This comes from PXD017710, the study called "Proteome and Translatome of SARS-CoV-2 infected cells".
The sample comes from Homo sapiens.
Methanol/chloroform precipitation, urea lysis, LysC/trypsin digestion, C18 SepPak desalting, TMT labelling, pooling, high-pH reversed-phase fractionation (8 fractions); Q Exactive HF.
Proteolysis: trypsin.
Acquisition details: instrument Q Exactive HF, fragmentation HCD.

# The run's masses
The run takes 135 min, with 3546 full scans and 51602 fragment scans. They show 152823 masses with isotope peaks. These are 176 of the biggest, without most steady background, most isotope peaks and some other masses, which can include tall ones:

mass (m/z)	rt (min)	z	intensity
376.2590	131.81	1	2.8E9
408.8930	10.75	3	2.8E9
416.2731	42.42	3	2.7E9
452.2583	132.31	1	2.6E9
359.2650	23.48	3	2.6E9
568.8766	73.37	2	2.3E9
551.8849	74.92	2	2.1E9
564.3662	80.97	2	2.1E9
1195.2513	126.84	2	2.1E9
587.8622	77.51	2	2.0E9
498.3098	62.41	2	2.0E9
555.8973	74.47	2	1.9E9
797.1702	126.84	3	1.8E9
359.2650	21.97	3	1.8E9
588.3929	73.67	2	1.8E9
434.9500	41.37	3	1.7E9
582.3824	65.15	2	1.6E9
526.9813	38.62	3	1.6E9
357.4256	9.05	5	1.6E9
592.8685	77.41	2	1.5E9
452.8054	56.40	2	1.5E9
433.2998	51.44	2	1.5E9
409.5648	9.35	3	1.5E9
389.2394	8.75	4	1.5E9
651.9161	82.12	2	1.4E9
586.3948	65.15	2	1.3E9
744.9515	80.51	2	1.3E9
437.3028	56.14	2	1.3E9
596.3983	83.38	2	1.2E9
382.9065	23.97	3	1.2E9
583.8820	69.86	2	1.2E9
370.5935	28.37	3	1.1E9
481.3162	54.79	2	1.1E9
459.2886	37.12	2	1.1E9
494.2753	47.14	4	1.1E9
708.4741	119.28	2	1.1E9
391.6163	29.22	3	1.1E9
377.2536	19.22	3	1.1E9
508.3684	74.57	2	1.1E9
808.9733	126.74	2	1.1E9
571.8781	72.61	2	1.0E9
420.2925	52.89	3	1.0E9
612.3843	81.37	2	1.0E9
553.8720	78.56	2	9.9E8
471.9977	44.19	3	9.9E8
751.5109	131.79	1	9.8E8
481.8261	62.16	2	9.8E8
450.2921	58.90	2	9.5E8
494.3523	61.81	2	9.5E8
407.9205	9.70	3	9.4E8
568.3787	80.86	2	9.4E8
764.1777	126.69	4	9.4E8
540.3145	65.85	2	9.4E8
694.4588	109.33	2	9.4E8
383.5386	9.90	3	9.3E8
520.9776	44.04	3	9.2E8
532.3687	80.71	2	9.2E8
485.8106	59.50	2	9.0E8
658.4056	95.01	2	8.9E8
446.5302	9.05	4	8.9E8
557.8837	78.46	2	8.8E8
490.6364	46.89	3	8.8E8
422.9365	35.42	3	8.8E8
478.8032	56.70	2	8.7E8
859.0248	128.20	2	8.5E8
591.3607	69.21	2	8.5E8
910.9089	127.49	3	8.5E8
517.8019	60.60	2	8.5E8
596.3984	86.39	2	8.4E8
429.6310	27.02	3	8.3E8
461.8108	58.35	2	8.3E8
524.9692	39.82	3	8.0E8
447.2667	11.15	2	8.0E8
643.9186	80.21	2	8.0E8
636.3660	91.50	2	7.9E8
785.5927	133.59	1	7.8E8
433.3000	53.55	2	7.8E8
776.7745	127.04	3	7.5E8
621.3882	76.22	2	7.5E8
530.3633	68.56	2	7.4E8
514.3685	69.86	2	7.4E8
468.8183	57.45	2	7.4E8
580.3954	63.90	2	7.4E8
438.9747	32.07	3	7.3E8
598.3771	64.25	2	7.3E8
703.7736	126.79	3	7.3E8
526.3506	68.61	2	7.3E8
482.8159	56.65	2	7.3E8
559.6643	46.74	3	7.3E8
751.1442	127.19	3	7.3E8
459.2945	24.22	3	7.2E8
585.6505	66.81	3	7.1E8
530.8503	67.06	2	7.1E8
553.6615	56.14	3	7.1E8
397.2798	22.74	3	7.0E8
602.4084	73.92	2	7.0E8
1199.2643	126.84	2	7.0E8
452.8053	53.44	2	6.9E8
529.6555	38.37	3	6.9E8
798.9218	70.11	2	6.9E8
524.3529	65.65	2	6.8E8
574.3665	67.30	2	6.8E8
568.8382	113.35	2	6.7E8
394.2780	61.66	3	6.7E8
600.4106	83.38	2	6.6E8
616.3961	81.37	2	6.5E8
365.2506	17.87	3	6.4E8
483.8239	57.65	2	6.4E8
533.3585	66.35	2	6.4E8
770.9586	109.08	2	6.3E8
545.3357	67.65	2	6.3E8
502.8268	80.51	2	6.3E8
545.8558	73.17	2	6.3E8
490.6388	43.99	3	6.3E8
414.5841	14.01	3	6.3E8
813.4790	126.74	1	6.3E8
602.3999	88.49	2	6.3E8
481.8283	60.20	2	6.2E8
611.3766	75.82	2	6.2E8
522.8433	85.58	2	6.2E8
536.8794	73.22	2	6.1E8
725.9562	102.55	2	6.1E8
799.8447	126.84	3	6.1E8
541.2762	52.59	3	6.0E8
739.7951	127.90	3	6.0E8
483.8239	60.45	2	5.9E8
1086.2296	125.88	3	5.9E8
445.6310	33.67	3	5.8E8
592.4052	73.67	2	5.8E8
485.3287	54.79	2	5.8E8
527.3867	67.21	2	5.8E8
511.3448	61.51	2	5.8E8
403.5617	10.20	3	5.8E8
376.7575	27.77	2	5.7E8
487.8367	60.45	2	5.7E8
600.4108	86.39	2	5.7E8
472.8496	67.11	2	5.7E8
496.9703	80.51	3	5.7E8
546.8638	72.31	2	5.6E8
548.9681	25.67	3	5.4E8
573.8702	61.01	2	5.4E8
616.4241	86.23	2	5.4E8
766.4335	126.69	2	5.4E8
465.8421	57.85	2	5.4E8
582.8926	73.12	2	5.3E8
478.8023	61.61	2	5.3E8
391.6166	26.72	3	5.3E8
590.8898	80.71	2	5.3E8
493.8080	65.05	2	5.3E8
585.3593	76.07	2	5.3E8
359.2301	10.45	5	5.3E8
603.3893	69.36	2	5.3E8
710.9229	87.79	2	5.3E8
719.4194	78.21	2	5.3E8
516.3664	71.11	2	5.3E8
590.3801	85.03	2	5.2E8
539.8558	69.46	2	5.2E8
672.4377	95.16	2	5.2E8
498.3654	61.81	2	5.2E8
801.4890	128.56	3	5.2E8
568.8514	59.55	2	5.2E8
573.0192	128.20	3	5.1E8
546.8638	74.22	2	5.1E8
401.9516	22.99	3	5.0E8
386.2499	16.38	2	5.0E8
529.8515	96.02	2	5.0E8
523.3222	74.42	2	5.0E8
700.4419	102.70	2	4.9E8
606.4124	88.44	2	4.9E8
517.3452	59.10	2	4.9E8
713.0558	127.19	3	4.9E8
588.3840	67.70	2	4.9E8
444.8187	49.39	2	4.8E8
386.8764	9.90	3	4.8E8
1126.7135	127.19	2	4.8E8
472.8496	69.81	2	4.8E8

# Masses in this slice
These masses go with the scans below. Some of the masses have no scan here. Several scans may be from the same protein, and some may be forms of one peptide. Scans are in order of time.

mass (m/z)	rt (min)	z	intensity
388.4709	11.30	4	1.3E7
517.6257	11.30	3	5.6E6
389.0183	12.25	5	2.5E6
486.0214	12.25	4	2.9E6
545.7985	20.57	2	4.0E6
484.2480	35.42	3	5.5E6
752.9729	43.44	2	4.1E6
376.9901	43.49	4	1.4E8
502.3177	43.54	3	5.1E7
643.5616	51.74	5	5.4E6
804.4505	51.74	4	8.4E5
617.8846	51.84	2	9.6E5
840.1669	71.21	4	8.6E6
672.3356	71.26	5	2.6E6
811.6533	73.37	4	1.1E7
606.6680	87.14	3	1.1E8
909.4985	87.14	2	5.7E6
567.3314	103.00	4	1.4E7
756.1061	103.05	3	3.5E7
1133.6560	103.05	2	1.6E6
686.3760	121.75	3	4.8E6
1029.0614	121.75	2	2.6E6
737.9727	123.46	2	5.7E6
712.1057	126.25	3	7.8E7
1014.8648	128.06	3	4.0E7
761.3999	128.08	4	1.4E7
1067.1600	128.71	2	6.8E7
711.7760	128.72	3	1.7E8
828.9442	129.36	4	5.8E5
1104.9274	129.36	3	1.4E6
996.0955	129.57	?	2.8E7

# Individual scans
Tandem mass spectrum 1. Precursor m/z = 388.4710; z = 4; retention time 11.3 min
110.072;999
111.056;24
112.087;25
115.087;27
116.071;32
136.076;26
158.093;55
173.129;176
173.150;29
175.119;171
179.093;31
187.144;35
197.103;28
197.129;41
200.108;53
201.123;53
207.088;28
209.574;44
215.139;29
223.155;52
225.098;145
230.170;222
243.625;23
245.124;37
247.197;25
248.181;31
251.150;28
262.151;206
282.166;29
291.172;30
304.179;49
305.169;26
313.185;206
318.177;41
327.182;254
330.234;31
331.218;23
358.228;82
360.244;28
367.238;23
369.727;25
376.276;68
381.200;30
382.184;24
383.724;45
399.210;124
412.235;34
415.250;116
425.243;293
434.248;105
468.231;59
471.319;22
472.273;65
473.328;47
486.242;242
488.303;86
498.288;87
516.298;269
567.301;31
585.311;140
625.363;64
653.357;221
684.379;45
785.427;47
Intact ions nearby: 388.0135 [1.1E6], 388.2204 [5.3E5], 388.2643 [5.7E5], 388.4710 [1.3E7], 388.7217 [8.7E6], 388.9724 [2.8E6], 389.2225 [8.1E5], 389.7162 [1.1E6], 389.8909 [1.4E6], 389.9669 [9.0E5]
Rank 1: [+229.1629]-QGTHITVVSHSR
Posterior probability: 99%
Protein: Pyruvate dehydrogenase E1 component subunit beta, mitochondrial (PDHB, P11177)
Interpreted peaks: 175.119 y1, 262.151 y2, 399.210 y3, 200.108 y3^2, 486.242 y4, 243.625 y4^2, 585.311 y5, 684.379 y6, 785.427 y7, 358.228 b1, 415.250 b2, 516.298 b3, 653.357 b4, 327.182 b4^2, 383.724 b5^2, 434.248 b6^2, 158.093 y1-NH3, 245.124 y2-NH3, 381.200 y3-H2O, 382.184 y3-NH3, 468.231 y4-H2O, 567.301 y5-H2O, 498.288 b3-H2O, 318.177 b4-H2O^2, 425.243 b6-H2O^2, 330.234 a1, 488.303 a3, 625.363 a4, 173.129 internal-TV-CO, 187.144 internal-IT-CO, 197.103 internal-SH-CO, 197.129 internal-IT-H2O, 201.123 internal-TV, 207.088 internal-SH-H2O, 215.139 internal-IT, 223.155 internal-HI-CO, 225.098 internal-SH, 251.150 internal-HI, 110.072 imm(H), 112.087 imm(R-NH3), 230.170 tag ion

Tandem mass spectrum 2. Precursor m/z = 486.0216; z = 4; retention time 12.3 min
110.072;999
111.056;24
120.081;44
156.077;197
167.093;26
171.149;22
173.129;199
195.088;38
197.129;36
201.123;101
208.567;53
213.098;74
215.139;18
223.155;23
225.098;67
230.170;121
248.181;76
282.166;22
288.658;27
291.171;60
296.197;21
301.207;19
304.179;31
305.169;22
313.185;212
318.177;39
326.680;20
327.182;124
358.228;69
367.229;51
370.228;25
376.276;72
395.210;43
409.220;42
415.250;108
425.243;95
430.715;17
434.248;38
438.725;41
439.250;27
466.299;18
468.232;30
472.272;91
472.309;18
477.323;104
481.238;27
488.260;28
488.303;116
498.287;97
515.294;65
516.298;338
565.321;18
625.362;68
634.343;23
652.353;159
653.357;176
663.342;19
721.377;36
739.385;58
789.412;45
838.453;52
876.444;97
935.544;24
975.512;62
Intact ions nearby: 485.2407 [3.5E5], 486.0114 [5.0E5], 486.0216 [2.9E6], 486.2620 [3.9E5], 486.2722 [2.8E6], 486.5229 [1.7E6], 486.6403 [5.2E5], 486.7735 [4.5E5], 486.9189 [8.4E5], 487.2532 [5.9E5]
Against scan 1, the neutral mass is about 390.20 Da heavier. Shared peaks include that scan's b1, b2, b3, b4, b4^2 and b6^2. Moved by the same mass, divided by the ion's charge: that scan's y1 to 565.321 (y5 here), y2 to 652.353 (y6 here), y3 to 789.412 (y7 here), y3^2 to 395.210 (y7^2 here), y4 to 876.444 (y8 here).
Rank 1: [+229.1629]-QGTHITVVSHSRPVGH
Posterior probability: 99%
Protein: Pyruvate dehydrogenase E1 component subunit beta, mitochondrial (PDHB, P11177)
Interpreted peaks: 156.077 y1, 213.098 y2, 409.220 y4, 565.321 y5, 652.353 y6, 326.680 y6^2, 789.412 y7, 395.210 y7^2, 876.444 y8, 438.725 y8^2, 975.512 y9, 488.260 y9^2, 358.228 b1, 415.250 b2, 516.298 b3, 653.357 b4, 327.182 b4^2, 434.248 b6^2, 195.088 y2-H2O, 634.343 y6-H2O, 498.287 b3-H2O, 318.177 b4-H2O^2, 425.243 b6-H2O^2, 488.303 a3, 625.362 a4, 173.129 internal-TV-CO, 197.129 internal-PV, 201.123 internal-TV, 215.139 internal-IT, 225.098 internal-SH, 468.232 internal-SHSR, 110.072 imm(H), 230.170 tag ion

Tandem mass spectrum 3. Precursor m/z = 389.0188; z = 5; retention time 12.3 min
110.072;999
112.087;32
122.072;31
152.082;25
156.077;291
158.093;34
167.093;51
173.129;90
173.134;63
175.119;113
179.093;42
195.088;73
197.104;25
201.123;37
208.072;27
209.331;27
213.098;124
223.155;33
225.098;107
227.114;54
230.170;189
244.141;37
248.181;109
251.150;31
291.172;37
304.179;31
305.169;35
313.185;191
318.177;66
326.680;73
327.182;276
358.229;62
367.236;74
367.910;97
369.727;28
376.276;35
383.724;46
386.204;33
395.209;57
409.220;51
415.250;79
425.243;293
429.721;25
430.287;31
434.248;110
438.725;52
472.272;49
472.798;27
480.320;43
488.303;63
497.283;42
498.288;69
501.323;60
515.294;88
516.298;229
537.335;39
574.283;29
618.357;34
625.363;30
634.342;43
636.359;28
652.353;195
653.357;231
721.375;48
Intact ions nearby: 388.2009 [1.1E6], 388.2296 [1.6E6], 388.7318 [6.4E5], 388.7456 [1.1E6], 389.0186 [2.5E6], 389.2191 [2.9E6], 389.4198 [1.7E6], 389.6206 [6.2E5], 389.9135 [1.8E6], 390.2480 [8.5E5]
Same neutral mass as scan 2, in a different charge state and at about the same time. Recurring here: that scan's b6^2, y1, y2, y4, y6, y6^2, y7^2 and y8^2.
Rank 1: [+229.1629]-QGTHITVVSHSRPVGH
Posterior probability: 99%
Protein: Pyruvate dehydrogenase E1 component subunit beta, mitochondrial (PDHB, P11177)
Interpreted peaks: 156.077 y1, 213.098 y2, 409.220 y4, 652.353 y6, 326.680 y6^2, 395.209 y7^2, 438.725 y8^2, 358.229 b1, 415.250 b2, 516.298 b3, 653.357 b4, 327.182 b4^2, 383.724 b5^2, 434.248 b6^2, 195.088 y2-H2O, 634.342 y6-H2O, 386.204 y7-H2O^2, 429.721 y8-H2O^2, 498.288 b3-H2O, 318.177 b4-H2O^2, 425.243 b6-H2O^2, 636.359 b10-H2O^2, 488.303 a3, 625.363 a4, 173.129 internal-TV-CO, 197.104 internal-SH-CO, 201.123 internal-TV, 223.155 internal-HI-CO, 225.098 internal-SH, 244.141 internal-SR, 251.150 internal-HI, 110.072 imm(H), 112.087 imm(R-NH3), 230.170 tag ion

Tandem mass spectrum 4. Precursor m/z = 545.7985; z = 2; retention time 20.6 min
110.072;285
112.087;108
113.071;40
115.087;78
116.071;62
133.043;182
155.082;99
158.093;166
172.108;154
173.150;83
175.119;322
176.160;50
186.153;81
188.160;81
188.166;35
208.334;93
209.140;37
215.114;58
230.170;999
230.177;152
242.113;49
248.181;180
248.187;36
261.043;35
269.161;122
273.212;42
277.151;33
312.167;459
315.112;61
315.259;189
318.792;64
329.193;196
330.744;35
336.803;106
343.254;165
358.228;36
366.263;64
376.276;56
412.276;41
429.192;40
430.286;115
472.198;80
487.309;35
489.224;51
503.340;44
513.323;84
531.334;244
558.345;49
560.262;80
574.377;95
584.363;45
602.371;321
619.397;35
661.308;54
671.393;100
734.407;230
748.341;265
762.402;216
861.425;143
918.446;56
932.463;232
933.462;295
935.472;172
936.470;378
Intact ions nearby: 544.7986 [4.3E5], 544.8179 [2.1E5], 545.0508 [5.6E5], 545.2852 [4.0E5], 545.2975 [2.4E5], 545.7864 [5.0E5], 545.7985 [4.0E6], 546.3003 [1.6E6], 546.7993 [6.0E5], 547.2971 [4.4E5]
Rank 1: [+229.1629]-LSTAC[+57.0215]PGR
Posterior probability: 99%
Protein: Exportin-2 (CSE1L, P55060)
Interpreted peaks: 175.119 y1, 329.193 y3, 489.224 y4, 560.262 y5, 661.308 y6, 748.341 y7, 343.254 b1, 430.286 b2, 531.334 b3, 602.371 b4, 762.402 b5, 158.093 y1-NH3, 215.114 y2-NH3, 312.167 y3-NH3, 472.198 y4-NH3, 412.276 b2-H2O, 513.323 b3-H2O, 584.363 b4-H2O, 315.259 a1, 503.340 a3, 574.377 a4, 734.407 a5, 315.112 internal-C[+57.0215]PG, 112.087 imm(R-NH3), 133.043 imm(C(cam)), 230.170 tag ion

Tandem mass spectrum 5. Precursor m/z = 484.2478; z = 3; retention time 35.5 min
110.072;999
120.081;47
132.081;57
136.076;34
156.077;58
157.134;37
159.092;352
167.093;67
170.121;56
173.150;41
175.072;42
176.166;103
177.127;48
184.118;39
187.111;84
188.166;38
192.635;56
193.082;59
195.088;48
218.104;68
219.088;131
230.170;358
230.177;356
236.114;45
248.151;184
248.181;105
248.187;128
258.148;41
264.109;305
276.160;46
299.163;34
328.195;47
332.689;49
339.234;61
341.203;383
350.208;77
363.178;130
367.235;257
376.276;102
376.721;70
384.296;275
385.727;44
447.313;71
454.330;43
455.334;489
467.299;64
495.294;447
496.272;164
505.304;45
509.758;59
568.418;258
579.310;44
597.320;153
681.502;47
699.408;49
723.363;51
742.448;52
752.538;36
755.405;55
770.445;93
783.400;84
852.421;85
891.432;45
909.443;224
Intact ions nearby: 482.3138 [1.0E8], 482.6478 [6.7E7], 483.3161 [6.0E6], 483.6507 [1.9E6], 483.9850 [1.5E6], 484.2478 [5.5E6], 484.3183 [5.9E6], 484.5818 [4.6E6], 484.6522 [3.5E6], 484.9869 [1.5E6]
Rank 1: unknown

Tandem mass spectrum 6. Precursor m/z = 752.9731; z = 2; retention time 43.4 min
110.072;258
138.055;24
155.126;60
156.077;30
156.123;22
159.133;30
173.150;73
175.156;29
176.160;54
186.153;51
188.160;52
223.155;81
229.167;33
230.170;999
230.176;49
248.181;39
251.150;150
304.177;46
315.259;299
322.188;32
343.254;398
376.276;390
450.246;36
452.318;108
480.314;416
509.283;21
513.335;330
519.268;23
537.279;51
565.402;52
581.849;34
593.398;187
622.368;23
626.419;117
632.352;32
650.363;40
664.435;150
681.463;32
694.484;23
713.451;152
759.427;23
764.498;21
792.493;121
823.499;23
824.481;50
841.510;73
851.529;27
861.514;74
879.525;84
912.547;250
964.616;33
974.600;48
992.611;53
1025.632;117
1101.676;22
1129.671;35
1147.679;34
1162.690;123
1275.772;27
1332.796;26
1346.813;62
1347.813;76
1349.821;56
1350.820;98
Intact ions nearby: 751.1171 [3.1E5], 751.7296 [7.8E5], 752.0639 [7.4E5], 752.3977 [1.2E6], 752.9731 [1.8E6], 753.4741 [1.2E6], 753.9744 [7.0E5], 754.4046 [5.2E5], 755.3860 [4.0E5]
Rank 1: [+229.1629]-IHLAQSLHK[+229.1629]
Posterior probability: 99%
Protein: Exportin-2 (CSE1L, P55060)
Interpreted peaks: 376.276 y1, 513.335 y2, 626.419 y3, 713.451 y4, 841.510 y5, 912.547 y6, 1025.632 y7, 1162.690 y8, 581.849 y8^2, 343.254 b1, 480.314 b2, 593.398 b3, 664.435 b4, 792.493 b5, 879.525 b6, 992.611 b7, 1129.671 b8, 823.499 y5-H2O, 824.481 y5-NH3, 861.514 b6-H2O, 974.600 b7-H2O, 315.259 a1, 452.318 a2, 565.402 a3, 764.498 a5, 851.529 a6, 964.616 a7, 1101.676 a8, 223.155 internal-HL-CO, 251.150 internal-HL, 322.188 internal-HLA, 450.246 internal-HLAQ, 110.072 imm(H), 230.170 tag ion

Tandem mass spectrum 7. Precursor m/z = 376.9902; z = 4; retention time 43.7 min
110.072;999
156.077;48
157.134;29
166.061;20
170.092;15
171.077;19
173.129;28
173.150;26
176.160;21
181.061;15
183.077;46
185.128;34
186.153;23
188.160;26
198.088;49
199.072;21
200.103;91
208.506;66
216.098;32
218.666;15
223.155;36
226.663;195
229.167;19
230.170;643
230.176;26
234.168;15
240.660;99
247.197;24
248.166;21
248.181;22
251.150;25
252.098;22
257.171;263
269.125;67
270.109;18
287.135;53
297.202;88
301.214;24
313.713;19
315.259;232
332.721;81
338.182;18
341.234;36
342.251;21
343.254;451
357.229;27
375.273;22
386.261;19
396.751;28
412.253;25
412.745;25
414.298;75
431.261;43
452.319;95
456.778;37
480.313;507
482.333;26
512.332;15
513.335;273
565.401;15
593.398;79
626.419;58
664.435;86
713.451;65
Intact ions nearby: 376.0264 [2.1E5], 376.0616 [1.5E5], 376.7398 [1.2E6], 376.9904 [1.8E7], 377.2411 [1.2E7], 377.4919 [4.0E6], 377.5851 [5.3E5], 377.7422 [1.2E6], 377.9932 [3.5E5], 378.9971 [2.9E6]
Same neutral mass as scan 6, at another charge and at about the same time. Shared peaks include scan 6's b1, b2, b3, b4, y2, y3 and y4.
Rank 1: [+229.1629]-IHLAQSLHK[+229.1629]
Posterior probability: 99%
Protein: Exportin-2 (CSE1L, P55060)
Interpreted peaks: 513.335 y2, 257.171 y2^2, 626.419 y3, 313.713 y3^2, 713.451 y4, 357.229 y4^2, 456.778 y6^2, 343.254 b1, 480.313 b2, 240.660 b2^2, 593.398 b3, 297.202 b3^2, 664.435 b4, 332.721 b4^2, 396.751 b5^2, 412.253 y5-H2O^2, 412.745 y5-NH3^2, 431.261 b6-H2O^2, 315.259 a1, 452.319 a2, 565.401 a3, 157.134 internal-LA-CO, 185.128 internal-LA, 198.088 internal-QS-H2O, 200.103 internal-AQ, 216.098 internal-QS, 223.155 internal-HL-CO, 251.150 internal-HL, 269.125 internal-AQS-H2O, 287.135 internal-AQS, 338.182 internal-SLH, 110.072 imm(H), 230.170 tag ion

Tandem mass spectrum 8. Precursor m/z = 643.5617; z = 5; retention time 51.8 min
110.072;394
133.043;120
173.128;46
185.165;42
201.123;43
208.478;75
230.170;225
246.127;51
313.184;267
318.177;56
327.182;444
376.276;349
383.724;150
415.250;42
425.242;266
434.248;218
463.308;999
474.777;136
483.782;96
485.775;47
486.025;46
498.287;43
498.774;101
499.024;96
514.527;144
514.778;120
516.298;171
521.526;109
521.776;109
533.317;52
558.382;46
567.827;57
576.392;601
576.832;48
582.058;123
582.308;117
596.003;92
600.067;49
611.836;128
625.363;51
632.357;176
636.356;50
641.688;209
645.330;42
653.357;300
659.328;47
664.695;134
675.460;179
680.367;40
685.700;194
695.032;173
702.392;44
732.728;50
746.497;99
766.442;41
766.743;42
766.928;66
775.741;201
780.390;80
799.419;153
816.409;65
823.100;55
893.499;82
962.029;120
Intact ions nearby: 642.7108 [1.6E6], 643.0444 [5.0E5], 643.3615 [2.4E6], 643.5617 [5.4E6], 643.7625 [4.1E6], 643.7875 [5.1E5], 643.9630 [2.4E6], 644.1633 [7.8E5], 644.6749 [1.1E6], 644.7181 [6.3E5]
Rank 1: [+229.1629]-QGTHITVVSHSRPVGHC[+57.0215]LEAAAVLSK[+229.1629] with an M+1 precursor
Posterior probability: 99%
Protein: Pyruvate dehydrogenase E1 component subunit beta, mitochondrial (PDHB, P11177)
Interpreted peaks: 376.276 y1, 463.308 y2, 576.392 y3, 675.460 y4, 746.497 y5, 415.250 b2, 516.298 b3, 653.357 b4, 327.182 b4^2, 766.442 b5, 383.724 b5^2, 434.248 b6^2, 483.782 b7^2, 533.317 b8^2, 576.832 b9^2, 766.928 b12^2, 893.499 b15^2, 596.003 b15^3, 962.029 b16^2, 641.688 b16^3, 695.032 b17^3, 732.728 b18^3, 775.741 b19^3, 799.419 b20^3, 823.100 b21^3, 558.382 y3-H2O, 498.287 b3-H2O, 318.177 b4-H2O^2, 425.242 b6-H2O^2, 474.777 b7-H2O^2, 567.827 b9-H2O^2, 636.356 b10-H2O^2, 680.367 b11-NH3^2, 625.363 a4, 173.128 internal-TV-CO, 201.123 internal-TV, 313.184 internal-AAAV, 110.072 imm(H), 133.043 imm(C(cam)), 230.170 tag ion

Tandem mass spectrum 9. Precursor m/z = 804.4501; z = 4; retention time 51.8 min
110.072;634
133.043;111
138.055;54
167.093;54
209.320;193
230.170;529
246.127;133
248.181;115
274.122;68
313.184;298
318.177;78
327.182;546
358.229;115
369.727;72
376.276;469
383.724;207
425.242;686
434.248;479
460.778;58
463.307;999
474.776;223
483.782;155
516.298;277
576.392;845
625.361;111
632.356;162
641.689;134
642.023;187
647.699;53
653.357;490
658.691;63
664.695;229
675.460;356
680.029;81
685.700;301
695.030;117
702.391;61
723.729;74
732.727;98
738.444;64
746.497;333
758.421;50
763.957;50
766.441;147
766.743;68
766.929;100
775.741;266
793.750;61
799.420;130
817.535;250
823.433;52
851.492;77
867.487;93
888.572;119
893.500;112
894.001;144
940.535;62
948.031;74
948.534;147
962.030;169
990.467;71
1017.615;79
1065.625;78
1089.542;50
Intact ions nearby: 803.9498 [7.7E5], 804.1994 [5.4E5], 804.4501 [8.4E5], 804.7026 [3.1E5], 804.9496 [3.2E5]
Rank 1: [+229.1629]-QGTHITVVSHSRPVGHC[+57.0215]LEAAAVLSK[+229.1629] with an M+2 precursor
Posterior probability: 99%
Protein: Pyruvate dehydrogenase E1 component subunit beta, mitochondrial (PDHB, P11177)
Interpreted peaks: 376.276 y1, 463.307 y2, 576.392 y3, 675.460 y4, 746.497 y5, 817.535 y6, 888.572 y7, 1017.615 y8, 642.023 y16^3, 358.229 b1, 516.298 b3, 653.357 b4, 327.182 b4^2, 766.441 b5, 383.724 b5^2, 867.487 b6, 434.248 b6^2, 483.782 b7^2, 1065.625 b8, 766.929 b12^2, 893.500 b15^2, 962.030 b16^2, 641.689 b16^3, 695.030 b17^3, 732.727 b18^3, 775.741 b19^3, 799.420 b20^3, 318.177 b4-H2O^2, 425.242 b6-H2O^2, 474.776 b7-H2O^2, 758.421 b12-NH3^2, 625.361 a4, 738.444 a5, 246.127 internal-C[+57.0215]L-CO, 274.122 internal-C[+57.0215]L, 313.184 internal-AAAV, 110.072 imm(H), 133.043 imm(C(cam)), 230.170 tag ion, 894.001 b15^2 13C

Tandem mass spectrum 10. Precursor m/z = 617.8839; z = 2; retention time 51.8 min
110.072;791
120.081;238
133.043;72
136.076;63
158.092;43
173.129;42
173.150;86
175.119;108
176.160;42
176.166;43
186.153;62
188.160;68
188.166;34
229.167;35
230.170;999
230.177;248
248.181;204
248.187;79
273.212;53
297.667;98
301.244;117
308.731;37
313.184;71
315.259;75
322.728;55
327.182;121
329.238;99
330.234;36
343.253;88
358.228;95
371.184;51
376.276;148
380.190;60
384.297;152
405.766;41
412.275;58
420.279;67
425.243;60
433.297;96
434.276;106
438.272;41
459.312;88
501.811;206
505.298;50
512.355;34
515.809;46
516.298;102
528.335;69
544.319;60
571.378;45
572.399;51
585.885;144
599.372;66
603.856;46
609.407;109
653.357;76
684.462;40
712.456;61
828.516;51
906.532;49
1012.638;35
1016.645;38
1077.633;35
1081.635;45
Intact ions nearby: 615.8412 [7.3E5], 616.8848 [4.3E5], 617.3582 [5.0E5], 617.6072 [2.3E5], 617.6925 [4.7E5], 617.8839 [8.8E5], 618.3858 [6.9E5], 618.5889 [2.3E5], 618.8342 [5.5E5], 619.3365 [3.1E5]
Rank 1: [+229.1629]-VIQTMGK[+229.1629]
Posterior probability: 55%
Other candidates: [+229.1629]-IANAIM[+15.9949]K[+229.1629] (25%)
More than one peptide fits the precursor and some of the fragments.
Protein: Sodium-dependent phosphate transporter 1 (SLC20A1, Q8WUM9) (or a close relative), if the peptide is right
Interpreted peaks under the best match: 376.276 y1, 433.297 y2, 906.532 y6, 329.238 b1, 301.244 a1, 230.170 tag ion

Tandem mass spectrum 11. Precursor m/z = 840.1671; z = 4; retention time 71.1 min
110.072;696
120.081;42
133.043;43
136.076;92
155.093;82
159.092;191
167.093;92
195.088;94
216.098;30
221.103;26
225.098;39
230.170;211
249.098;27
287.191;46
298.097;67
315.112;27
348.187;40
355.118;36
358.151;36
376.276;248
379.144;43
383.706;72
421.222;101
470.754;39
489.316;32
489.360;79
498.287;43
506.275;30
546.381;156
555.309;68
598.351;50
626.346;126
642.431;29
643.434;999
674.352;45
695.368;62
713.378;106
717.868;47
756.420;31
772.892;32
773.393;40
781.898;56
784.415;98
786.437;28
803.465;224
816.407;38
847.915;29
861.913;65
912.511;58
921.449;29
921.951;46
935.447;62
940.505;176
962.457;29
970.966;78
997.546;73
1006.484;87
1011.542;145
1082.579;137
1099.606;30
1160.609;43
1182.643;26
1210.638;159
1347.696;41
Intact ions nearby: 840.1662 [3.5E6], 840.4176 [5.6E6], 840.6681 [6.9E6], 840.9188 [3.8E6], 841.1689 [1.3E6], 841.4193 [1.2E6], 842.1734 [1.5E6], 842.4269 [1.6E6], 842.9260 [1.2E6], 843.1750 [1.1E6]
Rank 1: [+229.1629]-GPNGASAGVAAQHSQC[+57.0215]FAAWYGHC[+57.0215]PGLK[+229.1629]
Posterior probability: 99%
Protein: Pyruvate dehydrogenase E1 component subunit beta, mitochondrial (PDHB, P11177)
Interpreted peaks: 376.276 y1, 489.360 y2, 546.381 y3, 643.434 y4, 803.465 y5, 997.546 y7, 1160.609 y8, 962.457 y14^2, 287.191 b1, 498.287 b3, 555.309 b4, 626.346 b5, 713.378 b6, 784.415 b7, 940.505 b9, 1011.542 b10, 1082.579 b11, 1210.638 b12, 1347.696 b13, 674.352 b13^2, 717.868 b14^2, 781.898 b15^2, 861.913 b16^2, 935.447 b17^2, 970.966 b18^2, 1006.484 b19^2, 786.437 y5-NH3, 695.368 b6-H2O, 772.892 b15-H2O^2, 598.351 a5, 756.420 a7, 912.511 a9, 1182.643 a12, 167.093 internal-GH-CO, 195.088 internal-GH, 216.098 internal-SQ, 225.098 internal-HS, 298.097 internal-HC[+57.0215], 315.112 internal-C[+57.0215]PG, 355.118 internal-GHC[+57.0215], 358.151 internal-YGH, 379.144 internal-C[+57.0215]FA, 110.072 imm(H), 120.081 imm(F), 133.043 imm(C(cam)), 136.076 imm(Y), 159.092 imm(W), 230.170 tag ion, 773.393 b15-H2O^2 13C

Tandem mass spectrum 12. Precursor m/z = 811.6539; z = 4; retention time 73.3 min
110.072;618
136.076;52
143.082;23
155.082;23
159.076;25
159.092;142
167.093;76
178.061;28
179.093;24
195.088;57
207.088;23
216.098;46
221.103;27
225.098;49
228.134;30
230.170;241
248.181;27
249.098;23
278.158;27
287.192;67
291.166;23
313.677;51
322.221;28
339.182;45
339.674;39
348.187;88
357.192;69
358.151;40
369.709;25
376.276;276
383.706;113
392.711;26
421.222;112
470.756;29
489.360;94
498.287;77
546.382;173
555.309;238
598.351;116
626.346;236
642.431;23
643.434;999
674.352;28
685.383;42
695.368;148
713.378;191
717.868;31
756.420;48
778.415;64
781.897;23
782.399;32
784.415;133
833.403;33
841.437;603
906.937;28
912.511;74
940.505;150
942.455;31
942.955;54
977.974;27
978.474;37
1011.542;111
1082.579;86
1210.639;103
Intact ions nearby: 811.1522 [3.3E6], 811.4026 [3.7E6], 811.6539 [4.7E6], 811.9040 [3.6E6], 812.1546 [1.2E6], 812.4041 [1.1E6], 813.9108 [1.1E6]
Relative to scan 11, this peptide measures about 114.05 Da lighter. Shared peaks include that scan's b12, b13^2, b14^2, b15^2, y1, y2, y3 and y4.
Rank 1: [+229.1629]-GPNGASAGVAAQHSQCFAAWYGHCPGLK[+229.1629]
Posterior probability: 99%
Protein: Pyruvate dehydrogenase E1 component subunit beta, mitochondrial (PDHB, P11177)
Interpreted peaks: 376.276 y1, 489.360 y2, 546.382 y3, 643.434 y4, 322.221 y4^2, 287.192 b1, 498.287 b3, 555.309 b4, 626.346 b5, 713.378 b6, 784.415 b7, 841.437 b8, 940.505 b9, 1011.542 b10, 1082.579 b11, 1210.639 b12, 674.352 b13^2, 717.868 b14^2, 781.897 b15^2, 833.403 b16^2, 906.937 b17^2, 942.455 b18^2, 977.974 b19^2, 695.368 b6-H2O, 598.351 a5, 685.383 a6, 756.420 a7, 912.511 a9, 143.082 internal-AA, 155.082 internal-PG, 159.076 internal-AS, 167.093 internal-GH-CO, 195.088 internal-GH, 207.088 internal-HS-H2O, 216.098 internal-SQ, 225.098 internal-HS, 228.134 internal-AGV, 358.151 internal-YGH, 110.072 imm(H), 136.076 imm(Y), 159.092 imm(W), 230.170 tag ion, 782.399 b15^2 13C, 942.955 b18^2 13C, 978.474 b19^2 13C

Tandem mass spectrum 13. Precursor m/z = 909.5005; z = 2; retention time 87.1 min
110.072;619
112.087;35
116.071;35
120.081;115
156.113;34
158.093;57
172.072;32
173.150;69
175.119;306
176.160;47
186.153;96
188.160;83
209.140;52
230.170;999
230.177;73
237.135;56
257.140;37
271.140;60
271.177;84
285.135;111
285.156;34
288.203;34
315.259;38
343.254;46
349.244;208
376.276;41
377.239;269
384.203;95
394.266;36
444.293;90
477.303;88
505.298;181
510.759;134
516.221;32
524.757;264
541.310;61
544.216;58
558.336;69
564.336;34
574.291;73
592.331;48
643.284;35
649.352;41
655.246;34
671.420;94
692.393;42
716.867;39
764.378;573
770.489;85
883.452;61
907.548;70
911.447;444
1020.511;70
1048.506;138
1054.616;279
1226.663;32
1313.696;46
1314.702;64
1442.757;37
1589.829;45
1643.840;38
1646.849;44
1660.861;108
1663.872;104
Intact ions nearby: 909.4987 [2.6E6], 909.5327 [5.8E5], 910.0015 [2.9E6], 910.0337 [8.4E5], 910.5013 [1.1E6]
Rank 1: [+229.1629]-FQSGDFHVINGVLR
Posterior probability: 99%
Protein: Exportin-2 (CSE1L, P55060)
Interpreted peaks: 175.119 y1, 288.203 y2, 444.293 y4, 558.336 y5, 671.420 y6, 770.489 y7, 907.548 y8, 1054.616 y9, 1226.663 y11, 1313.696 y12, 377.239 b1, 505.298 b2, 592.331 b3, 649.352 b4, 764.378 b5, 911.447 b6, 1048.506 b7, 524.757 b7^2, 574.291 b8^2, 158.093 y1-NH3, 271.177 y2-NH3, 541.310 y5-NH3, 349.244 a1, 477.303 a2, 564.336 a3, 883.452 a6, 1020.511 a7, 172.072 internal-NG, 209.140 internal-HV-CO, 237.135 internal-HV, 257.140 internal-FH-CO, 271.140 internal-NGV, 285.135 internal-FH, 285.156 internal-ING, 384.203 internal-FHV, 110.072 imm(H), 112.087 imm(R-NH3), 120.081 imm(F), 230.170 tag ion, 1314.702 y12 13C

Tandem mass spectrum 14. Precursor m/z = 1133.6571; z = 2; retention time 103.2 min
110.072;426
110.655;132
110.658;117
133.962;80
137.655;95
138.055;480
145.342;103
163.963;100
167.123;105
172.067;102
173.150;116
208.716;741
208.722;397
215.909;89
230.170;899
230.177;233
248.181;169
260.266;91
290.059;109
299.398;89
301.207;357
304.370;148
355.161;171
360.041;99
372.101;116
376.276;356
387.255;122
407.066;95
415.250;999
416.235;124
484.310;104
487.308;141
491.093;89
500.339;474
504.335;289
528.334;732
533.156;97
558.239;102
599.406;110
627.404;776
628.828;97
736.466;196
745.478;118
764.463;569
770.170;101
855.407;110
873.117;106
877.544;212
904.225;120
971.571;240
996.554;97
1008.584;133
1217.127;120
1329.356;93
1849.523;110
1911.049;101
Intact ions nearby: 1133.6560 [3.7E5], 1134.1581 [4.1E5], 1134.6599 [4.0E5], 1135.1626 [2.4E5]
Rank 1: [+229.1629]-ANIVHLMLSSPEQIQK[+229.1629]
Posterior probability: 99%
Protein: Exportin-2 (CSE1L, P55060)
Interpreted peaks: 376.276 y1, 504.335 y2, 745.478 y4, 971.571 y6, 301.207 b1, 415.250 b2, 528.334 b3, 627.404 b4, 764.463 b5, 877.544 b6, 1008.584 b7, 487.308 y2-NH3, 599.406 y3-H2O, 387.255 a2, 500.339 a3, 736.466 a5, 355.161 internal-PEQ, 110.072 imm(H), 230.170 tag ion

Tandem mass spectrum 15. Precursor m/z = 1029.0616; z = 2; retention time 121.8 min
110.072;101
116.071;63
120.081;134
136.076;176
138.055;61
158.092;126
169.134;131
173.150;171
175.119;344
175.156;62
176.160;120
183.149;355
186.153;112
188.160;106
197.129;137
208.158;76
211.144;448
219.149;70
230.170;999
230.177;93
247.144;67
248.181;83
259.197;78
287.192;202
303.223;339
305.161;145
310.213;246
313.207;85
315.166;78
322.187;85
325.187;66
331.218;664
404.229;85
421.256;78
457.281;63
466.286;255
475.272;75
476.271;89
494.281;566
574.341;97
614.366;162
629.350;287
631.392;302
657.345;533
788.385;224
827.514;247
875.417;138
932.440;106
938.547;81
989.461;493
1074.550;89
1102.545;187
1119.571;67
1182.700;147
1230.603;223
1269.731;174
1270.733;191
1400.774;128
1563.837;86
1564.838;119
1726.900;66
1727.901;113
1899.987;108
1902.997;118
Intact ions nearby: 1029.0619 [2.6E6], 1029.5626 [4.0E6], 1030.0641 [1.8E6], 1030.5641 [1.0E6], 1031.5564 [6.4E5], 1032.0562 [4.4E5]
Rank 1: [+229.1629]-TYYMSGGLQPVPIVFR
Posterior probability: 99%
Protein: Pyruvate dehydrogenase E1 component subunit beta, mitochondrial (PDHB, P11177)
Interpreted peaks: 175.119 y1, 322.187 y2, 421.256 y3, 631.392 y5, 827.514 y7, 1182.700 y11, 1269.731 y12, 1400.774 y13, 1563.837 y14, 1726.900 y15, 331.218 b1, 494.281 b2, 657.345 b3, 788.385 b4, 875.417 b5, 932.440 b6, 989.461 b7, 1102.545 b8, 1230.603 b9, 158.092 y1-NH3, 305.161 y2-NH3, 404.229 y3-NH3, 614.366 y5-NH3, 938.547 y8-NH3, 476.271 b2-H2O, 303.223 a1, 466.286 a2, 629.350 a3, 1074.550 a8, 169.134 internal-PV-CO, 183.149 internal-PI-CO, 197.129 internal-PV, 211.144 internal-PI, 219.149 internal-VF-CO, 247.144 internal-VF, 310.213 internal-VPI, 315.166 internal-SGGL, 325.187 internal-QPV, 457.281 internal-PIVF, 120.081 imm(F), 136.076 imm(Y), 230.170 tag ion, 1270.733 y12 13C, 1564.838 y14 13C, 1727.901 y15 13C

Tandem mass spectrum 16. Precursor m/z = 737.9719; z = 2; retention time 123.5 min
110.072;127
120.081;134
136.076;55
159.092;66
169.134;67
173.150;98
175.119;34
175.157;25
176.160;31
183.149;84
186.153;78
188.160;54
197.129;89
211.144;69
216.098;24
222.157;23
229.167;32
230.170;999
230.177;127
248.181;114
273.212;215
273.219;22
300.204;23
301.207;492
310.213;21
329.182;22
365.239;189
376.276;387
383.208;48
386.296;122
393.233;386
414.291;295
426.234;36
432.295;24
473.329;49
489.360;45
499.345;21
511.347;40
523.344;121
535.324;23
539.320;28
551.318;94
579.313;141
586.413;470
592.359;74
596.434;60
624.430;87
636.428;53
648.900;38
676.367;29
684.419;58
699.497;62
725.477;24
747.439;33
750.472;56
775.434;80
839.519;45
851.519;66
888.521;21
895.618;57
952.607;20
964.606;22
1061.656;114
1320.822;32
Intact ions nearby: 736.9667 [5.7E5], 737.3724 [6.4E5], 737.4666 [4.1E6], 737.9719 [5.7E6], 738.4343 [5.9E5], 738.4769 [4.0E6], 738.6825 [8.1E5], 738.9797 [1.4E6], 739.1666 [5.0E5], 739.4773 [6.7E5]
Rank 1: [+229.1629]-ALPLTNLFK[+229.1629]
Posterior probability: 99%
Protein: Exportin-2 (CSE1L, P55060)
Interpreted peaks: 376.276 y1, 523.344 y2, 636.428 y3, 750.472 y4, 851.519 y5, 964.606 y6, 1061.656 y7, 301.207 b1, 414.291 b2, 511.347 b3, 624.430 b4, 725.477 b5, 839.519 b6, 952.607 b7, 273.212 a1, 386.296 a2, 596.434 a4, 329.182 internal-LTN, 426.234 internal-PLTN, 539.320 internal-PLTNL, 120.081 imm(F), 230.170 tag ion

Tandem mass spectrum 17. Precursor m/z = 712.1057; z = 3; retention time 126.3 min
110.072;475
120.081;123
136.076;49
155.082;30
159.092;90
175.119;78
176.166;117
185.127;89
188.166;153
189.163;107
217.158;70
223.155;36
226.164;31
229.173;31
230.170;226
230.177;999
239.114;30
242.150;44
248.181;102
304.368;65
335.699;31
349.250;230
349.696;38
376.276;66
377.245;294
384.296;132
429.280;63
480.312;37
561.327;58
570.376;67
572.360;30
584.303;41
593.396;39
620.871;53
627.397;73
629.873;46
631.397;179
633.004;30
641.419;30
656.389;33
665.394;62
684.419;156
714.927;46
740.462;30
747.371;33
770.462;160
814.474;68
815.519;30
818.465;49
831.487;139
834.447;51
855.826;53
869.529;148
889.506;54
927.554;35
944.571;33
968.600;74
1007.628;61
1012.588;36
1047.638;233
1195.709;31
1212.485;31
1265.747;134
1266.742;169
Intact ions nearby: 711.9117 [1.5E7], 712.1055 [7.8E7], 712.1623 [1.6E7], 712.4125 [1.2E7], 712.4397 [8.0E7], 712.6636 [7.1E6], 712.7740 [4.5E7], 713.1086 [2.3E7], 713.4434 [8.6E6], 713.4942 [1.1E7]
Rank 1: [+229.1629]-LQAVEVVITHLAPGTK[+229.1629]
Posterior probability: 75%
Protein: Calcium-regulated heat-stable protein 1 (CARHSP1, Q9Y2V2), if the peptide is right
Interpreted peaks: 376.276 y1, 631.397 y4, 815.519 y6, 641.419 b4, 770.462 b5, 869.529 b6, 968.600 b7, 684.419 y5-H2O, 110.072 imm(H), 230.170 tag ion

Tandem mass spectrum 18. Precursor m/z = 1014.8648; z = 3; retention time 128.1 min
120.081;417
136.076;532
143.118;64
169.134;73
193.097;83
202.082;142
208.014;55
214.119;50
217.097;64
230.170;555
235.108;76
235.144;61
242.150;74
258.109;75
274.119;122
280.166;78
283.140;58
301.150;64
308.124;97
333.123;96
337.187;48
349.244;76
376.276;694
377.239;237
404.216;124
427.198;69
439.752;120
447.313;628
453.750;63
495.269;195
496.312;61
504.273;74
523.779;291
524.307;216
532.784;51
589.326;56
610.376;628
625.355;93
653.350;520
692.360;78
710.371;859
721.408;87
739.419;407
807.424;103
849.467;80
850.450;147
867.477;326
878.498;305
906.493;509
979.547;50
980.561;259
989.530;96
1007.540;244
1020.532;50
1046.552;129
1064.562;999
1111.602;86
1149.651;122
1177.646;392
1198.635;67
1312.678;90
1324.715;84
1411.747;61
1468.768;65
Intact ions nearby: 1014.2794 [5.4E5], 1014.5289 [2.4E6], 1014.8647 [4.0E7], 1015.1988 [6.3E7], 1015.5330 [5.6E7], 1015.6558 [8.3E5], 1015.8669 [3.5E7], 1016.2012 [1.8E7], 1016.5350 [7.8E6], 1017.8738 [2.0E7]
Rank 1: [+229.1629]-FFEGPVTGIFSGYVNSMLQEYAK[+229.1629]
Posterior probability: 99%
Protein: Exportin-2 (CSE1L, P55060)
Interpreted peaks: 376.276 y1, 447.313 y2, 610.376 y3, 739.419 y4, 867.477 y5, 980.561 y6, 1111.602 y7, 1198.635 y8, 1312.678 y9, 377.239 b1, 524.307 b2, 653.350 b3, 710.371 b4, 807.424 b5, 906.493 b6, 1007.540 b7, 1064.562 b8, 1177.646 b9, 1324.715 b10, 1411.747 b11, 1468.768 b12, 721.408 y4-H2O, 849.467 y5-H2O, 850.450 y5-NH3, 692.360 b4-H2O, 989.530 b7-H2O, 1046.552 b8-H2O, 349.244 a1, 496.312 a2, 625.355 a3, 878.498 a6, 979.547 a7, 1149.651 a9, 202.082 internal-NS, 214.119 internal-VN, 217.097 internal-FS-H2O, 235.108 internal-FS, 242.150 internal-LQ, 258.109 internal-QE, 283.140 internal-VNS-H2O, 301.150 internal-VNS, 308.124 internal-SGY, 333.123 internal-NSM, 120.081 imm(F), 136.076 imm(Y), 230.170 tag ion

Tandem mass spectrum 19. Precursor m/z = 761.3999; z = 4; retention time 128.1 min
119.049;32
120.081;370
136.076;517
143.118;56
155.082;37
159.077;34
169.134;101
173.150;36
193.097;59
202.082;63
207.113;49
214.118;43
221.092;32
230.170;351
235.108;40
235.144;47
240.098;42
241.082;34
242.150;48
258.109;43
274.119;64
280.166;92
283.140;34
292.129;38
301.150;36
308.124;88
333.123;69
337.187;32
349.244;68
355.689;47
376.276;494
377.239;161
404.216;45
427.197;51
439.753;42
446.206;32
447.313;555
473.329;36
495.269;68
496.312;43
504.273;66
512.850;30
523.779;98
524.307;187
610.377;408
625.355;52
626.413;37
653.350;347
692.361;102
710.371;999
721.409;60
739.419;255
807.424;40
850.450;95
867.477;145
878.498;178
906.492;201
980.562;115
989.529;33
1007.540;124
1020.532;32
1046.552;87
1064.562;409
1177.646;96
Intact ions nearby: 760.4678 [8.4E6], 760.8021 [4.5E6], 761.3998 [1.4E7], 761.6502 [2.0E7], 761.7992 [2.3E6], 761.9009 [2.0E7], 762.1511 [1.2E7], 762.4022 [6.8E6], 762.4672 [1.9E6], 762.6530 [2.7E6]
The same neutral mass as scan 18, in a different charge state and at about the same time. Shared peaks include scan 18's b8, b9, y1, y2, y3, y4, y5 and y6.
Rank 1: [+229.1629]-FFEGPVTGIFSGYVNSMLQEYAK[+229.1629]
Posterior probability: 99%
Protein: Exportin-2 (CSE1L, P55060)
Interpreted peaks: 376.276 y1, 447.313 y2, 610.377 y3, 739.419 y4, 867.477 y5, 980.562 y6, 377.239 b1, 524.307 b2, 653.350 b3, 710.371 b4, 807.424 b5, 906.492 b6, 1007.540 b7, 1064.562 b8, 1177.646 b9, 721.409 y4-H2O, 850.450 y5-NH3, 692.361 b4-H2O, 989.529 b7-H2O, 1046.552 b8-H2O, 349.244 a1, 496.312 a2, 625.355 a3, 878.498 a6, 155.082 internal-GP, 159.077 internal-TG, 193.097 internal-GY-CO, 202.082 internal-NS, 207.113 internal-FS-CO, 214.118 internal-VN, 221.092 internal-GY, 235.108 internal-FS, 240.098 internal-QE-H2O, 242.150 internal-LQ, 258.109 internal-QE, 274.119 internal-FSG-H2O, 283.140 internal-VNS-H2O, 292.129 internal-FSG, 301.150 internal-VNS, 308.124 internal-SGY, 333.123 internal-NSM, 446.206 internal-NSML, 120.081 imm(F), 136.076 imm(Y), 230.170 tag ion

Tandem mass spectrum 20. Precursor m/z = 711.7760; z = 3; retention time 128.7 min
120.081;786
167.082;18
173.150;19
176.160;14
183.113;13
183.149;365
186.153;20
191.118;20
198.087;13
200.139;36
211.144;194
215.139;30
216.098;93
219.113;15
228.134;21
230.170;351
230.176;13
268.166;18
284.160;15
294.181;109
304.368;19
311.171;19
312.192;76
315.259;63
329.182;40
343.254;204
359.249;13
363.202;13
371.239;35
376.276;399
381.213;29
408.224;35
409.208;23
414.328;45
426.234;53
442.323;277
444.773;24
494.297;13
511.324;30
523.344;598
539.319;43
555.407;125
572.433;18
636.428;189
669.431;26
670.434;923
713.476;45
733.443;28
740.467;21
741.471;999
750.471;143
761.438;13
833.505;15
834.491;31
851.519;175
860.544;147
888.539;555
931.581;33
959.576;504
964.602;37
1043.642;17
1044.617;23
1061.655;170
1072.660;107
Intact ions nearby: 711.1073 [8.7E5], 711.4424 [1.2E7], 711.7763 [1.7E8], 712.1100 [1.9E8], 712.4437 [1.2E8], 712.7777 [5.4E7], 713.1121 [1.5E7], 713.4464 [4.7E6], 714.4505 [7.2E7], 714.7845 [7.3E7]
Relative to scan 16, this peptide measures about 658.38 Da heavier. The peaks in common include scan 16's y1, y2, y3, y4, y5, y6 and y7. Moved by the same mass: scan 16's b1 to 959.576 (b7 here), b2 to 1072.660 (b8 here).
Rank 1: [+229.1629]-LVLDAFALPLTNLFK[+229.1629]
Posterior probability: 99%
Protein: Exportin-2 (CSE1L, P55060)
Interpreted peaks: 376.276 y1, 523.344 y2, 636.428 y3, 750.471 y4, 851.519 y5, 964.602 y6, 1061.655 y7, 343.254 b1, 442.323 b2, 555.407 b3, 670.434 b4, 741.471 b5, 888.539 b6, 959.576 b7, 1072.660 b8, 359.249 y1-NH3, 733.443 y4-NH3, 833.505 y5-H2O, 834.491 y5-NH3, 1043.642 y7-H2O, 315.259 a1, 414.328 a2, 713.476 a5, 860.544 a6, 931.581 a7, 183.149 internal-LP-CO, 191.118 internal-AF-CO, 198.087 internal-TN-H2O, 200.139 internal-NL-CO, 211.144 internal-LP, 215.139 internal-LT, 216.098 internal-TN, 219.113 internal-AF, 228.134 internal-NL, 294.181 internal-PLT-H2O, 311.171 internal-LTN-H2O, 312.192 internal-PLT, 329.182 internal-LTN, 426.234 internal-PLTN, 539.319 internal-PLTNL, 120.081 imm(F), 230.170 tag ion

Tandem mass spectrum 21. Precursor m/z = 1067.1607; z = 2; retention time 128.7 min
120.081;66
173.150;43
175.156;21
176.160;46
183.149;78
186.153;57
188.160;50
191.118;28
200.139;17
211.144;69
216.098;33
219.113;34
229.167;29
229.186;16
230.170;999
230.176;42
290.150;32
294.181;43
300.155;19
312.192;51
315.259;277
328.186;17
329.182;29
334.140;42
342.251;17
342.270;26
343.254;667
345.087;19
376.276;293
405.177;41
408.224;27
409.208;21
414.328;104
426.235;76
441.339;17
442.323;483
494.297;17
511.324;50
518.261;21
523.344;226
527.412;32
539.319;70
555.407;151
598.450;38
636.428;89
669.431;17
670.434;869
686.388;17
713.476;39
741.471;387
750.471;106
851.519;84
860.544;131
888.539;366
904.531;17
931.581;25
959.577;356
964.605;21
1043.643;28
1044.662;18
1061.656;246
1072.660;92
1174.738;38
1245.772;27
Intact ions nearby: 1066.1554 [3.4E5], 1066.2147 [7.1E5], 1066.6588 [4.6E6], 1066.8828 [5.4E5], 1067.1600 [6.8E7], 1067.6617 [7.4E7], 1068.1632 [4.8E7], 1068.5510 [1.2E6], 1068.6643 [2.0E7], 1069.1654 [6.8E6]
The same neutral mass as scan 20, at another charge and at about the same time. Shared peaks include scan 20's b8, y1, y2, y3, y4, y5, y6 and y7.
Rank 1: [+229.1629]-LVLDAFALPLTNLFK[+229.1629]
Posterior probability: 99%
Protein: Exportin-2 (CSE1L, P55060)
Interpreted peaks: 376.276 y1, 523.344 y2, 636.428 y3, 750.471 y4, 851.519 y5, 964.605 y6, 1061.656 y7, 1174.738 y8, 1245.772 y9, 343.254 b1, 442.323 b2, 555.407 b3, 670.434 b4, 741.471 b5, 888.539 b6, 959.577 b7, 1072.660 b8, 1043.643 y7-H2O, 315.259 a1, 414.328 a2, 527.412 a3, 713.476 a5, 860.544 a6, 931.581 a7, 1044.662 a8, 183.149 internal-LP-CO, 191.118 internal-AF-CO, 211.144 internal-LP, 216.098 internal-TN, 219.113 internal-AF, 290.150 internal-AFA, 294.181 internal-PLT-H2O, 300.155 internal-LDA, 312.192 internal-PLT, 328.186 internal-VLD, 329.182 internal-LTN, 334.140 internal-DAF, 405.177 internal-DAFA, 426.235 internal-PLTN, 539.319 internal-PLTNL, 686.388 internal-PLTNLF, 120.081 imm(F), 230.170 tag ion

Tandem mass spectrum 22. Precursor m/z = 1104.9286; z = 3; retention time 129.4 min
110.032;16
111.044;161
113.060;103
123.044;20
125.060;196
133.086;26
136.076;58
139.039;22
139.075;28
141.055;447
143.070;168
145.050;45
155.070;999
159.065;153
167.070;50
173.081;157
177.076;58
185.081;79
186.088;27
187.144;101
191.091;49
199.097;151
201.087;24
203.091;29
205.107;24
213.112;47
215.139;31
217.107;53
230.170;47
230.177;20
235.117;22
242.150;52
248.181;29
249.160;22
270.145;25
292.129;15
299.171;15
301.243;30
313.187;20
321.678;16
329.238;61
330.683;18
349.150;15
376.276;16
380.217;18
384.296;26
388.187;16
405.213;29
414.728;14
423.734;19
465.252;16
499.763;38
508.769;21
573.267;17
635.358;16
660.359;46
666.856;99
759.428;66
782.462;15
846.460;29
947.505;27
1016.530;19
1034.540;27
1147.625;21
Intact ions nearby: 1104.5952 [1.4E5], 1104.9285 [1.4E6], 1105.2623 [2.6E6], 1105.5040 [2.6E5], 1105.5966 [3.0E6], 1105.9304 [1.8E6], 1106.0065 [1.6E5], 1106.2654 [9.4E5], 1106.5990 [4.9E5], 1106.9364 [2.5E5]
Rank 1: [+229.1629]-VPSM[+15.9949]VSTSLNAEALQYLQGYLQAASVTLL
Posterior probability: 90%
Protein: Exportin-2 (CSE1L, P55060)
Interpreted peaks: 329.238 b1, 660.359 b4, 759.428 b5, 846.460 b6, 947.505 b7, 1034.540 b8, 1147.625 b9, 782.462 b6-CH4SO, 1016.530 b8-H2O, 301.243 a1, 136.076 imm(Y), 230.170 tag ion

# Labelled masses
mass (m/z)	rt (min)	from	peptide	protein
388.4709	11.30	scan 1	[+229.1629]-QGTHITVVSHSR	PDHB
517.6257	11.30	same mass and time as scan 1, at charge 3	[+229.1629]-QGTHITVVSHSR	PDHB
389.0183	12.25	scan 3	[+229.1629]-QGTHITVVSHSRPVGH	PDHB
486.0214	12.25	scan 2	[+229.1629]-QGTHITVVSHSRPVGH	PDHB
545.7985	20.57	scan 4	[+229.1629]-LSTAC[+57.0215]PGR	CSE1L
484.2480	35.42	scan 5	unknown	-
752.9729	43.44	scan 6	[+229.1629]-IHLAQSLHK[+229.1629]	CSE1L
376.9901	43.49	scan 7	[+229.1629]-IHLAQSLHK[+229.1629]	CSE1L
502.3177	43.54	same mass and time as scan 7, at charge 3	[+229.1629]-IHLAQSLHK[+229.1629]	CSE1L
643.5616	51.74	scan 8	[+229.1629]-QGTHITVVSHSRPVGHC[+57.0215]LEAAAVLSK[+229.1629] with an M+1 precursor	PDHB
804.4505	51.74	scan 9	[+229.1629]-QGTHITVVSHSRPVGHC[+57.0215]LEAAAVLSK[+229.1629] with an M+2 precursor	PDHB
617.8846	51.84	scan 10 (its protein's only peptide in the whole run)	[+229.1629]-VIQTMGK[+229.1629] (uncertain)	SLC20A1 (or a close relative), if the peptide is right (rests on one peptide)
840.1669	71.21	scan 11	[+229.1629]-GPNGASAGVAAQHSQC[+57.0215]FAAWYGHC[+57.0215]PGLK[+229.1629]	PDHB
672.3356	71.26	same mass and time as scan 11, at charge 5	[+229.1629]-GPNGASAGVAAQHSQC[+57.0215]FAAWYGHC[+57.0215]PGLK[+229.1629]	PDHB
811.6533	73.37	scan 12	[+229.1629]-GPNGASAGVAAQHSQCFAAWYGHCPGLK[+229.1629]	PDHB
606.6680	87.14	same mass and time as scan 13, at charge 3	[+229.1629]-FQSGDFHVINGVLR	CSE1L
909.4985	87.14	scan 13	[+229.1629]-FQSGDFHVINGVLR	CSE1L
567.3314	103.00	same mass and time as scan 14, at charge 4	[+229.1629]-ANIVHLMLSSPEQIQK[+229.1629]	CSE1L
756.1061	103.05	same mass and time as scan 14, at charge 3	[+229.1629]-ANIVHLMLSSPEQIQK[+229.1629]	CSE1L
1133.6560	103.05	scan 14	[+229.1629]-ANIVHLMLSSPEQIQK[+229.1629]	CSE1L
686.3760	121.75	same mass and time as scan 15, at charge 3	[+229.1629]-TYYMSGGLQPVPIVFR	PDHB
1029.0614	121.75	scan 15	[+229.1629]-TYYMSGGLQPVPIVFR	PDHB
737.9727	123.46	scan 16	[+229.1629]-ALPLTNLFK[+229.1629]	CSE1L
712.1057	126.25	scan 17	[+229.1629]-LQAVEVVITHLAPGTK[+229.1629] (uncertain)	CARHSP1, if the peptide is right
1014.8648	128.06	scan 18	[+229.1629]-FFEGPVTGIFSGYVNSMLQEYAK[+229.1629]	CSE1L
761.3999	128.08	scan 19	[+229.1629]-FFEGPVTGIFSGYVNSMLQEYAK[+229.1629]	CSE1L
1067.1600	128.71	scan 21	[+229.1629]-LVLDAFALPLTNLFK[+229.1629]	CSE1L
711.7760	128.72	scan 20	[+229.1629]-LVLDAFALPLTNLFK[+229.1629]	CSE1L
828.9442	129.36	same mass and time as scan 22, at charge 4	[+229.1629]-VPSM[+15.9949]VSTSLNAEALQYLQGYLQAASVTLL	CSE1L
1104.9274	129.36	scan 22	[+229.1629]-VPSM[+15.9949]VSTSLNAEALQYLQGYLQAASVTLL	CSE1L
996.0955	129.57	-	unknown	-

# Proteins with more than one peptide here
- Scans 1, 2, 3, 8, 9, 11, 12 and 15: 5 peptides of Pyruvate dehydrogenase E1 component subunit beta, mitochondrial (PDHB, P11177). These scans cover residues 130-173 and 233-258 of its 359 residues.
- Scans 4, 6, 7, 13, 14, 16, 18, 19, 20, 21 and 22: 8 peptides of Exportin-2 (CSE1L, P55060). These scans cover residues 94-109, 138-151, 175-189, 396-418 and 926-971 of its 971 residues.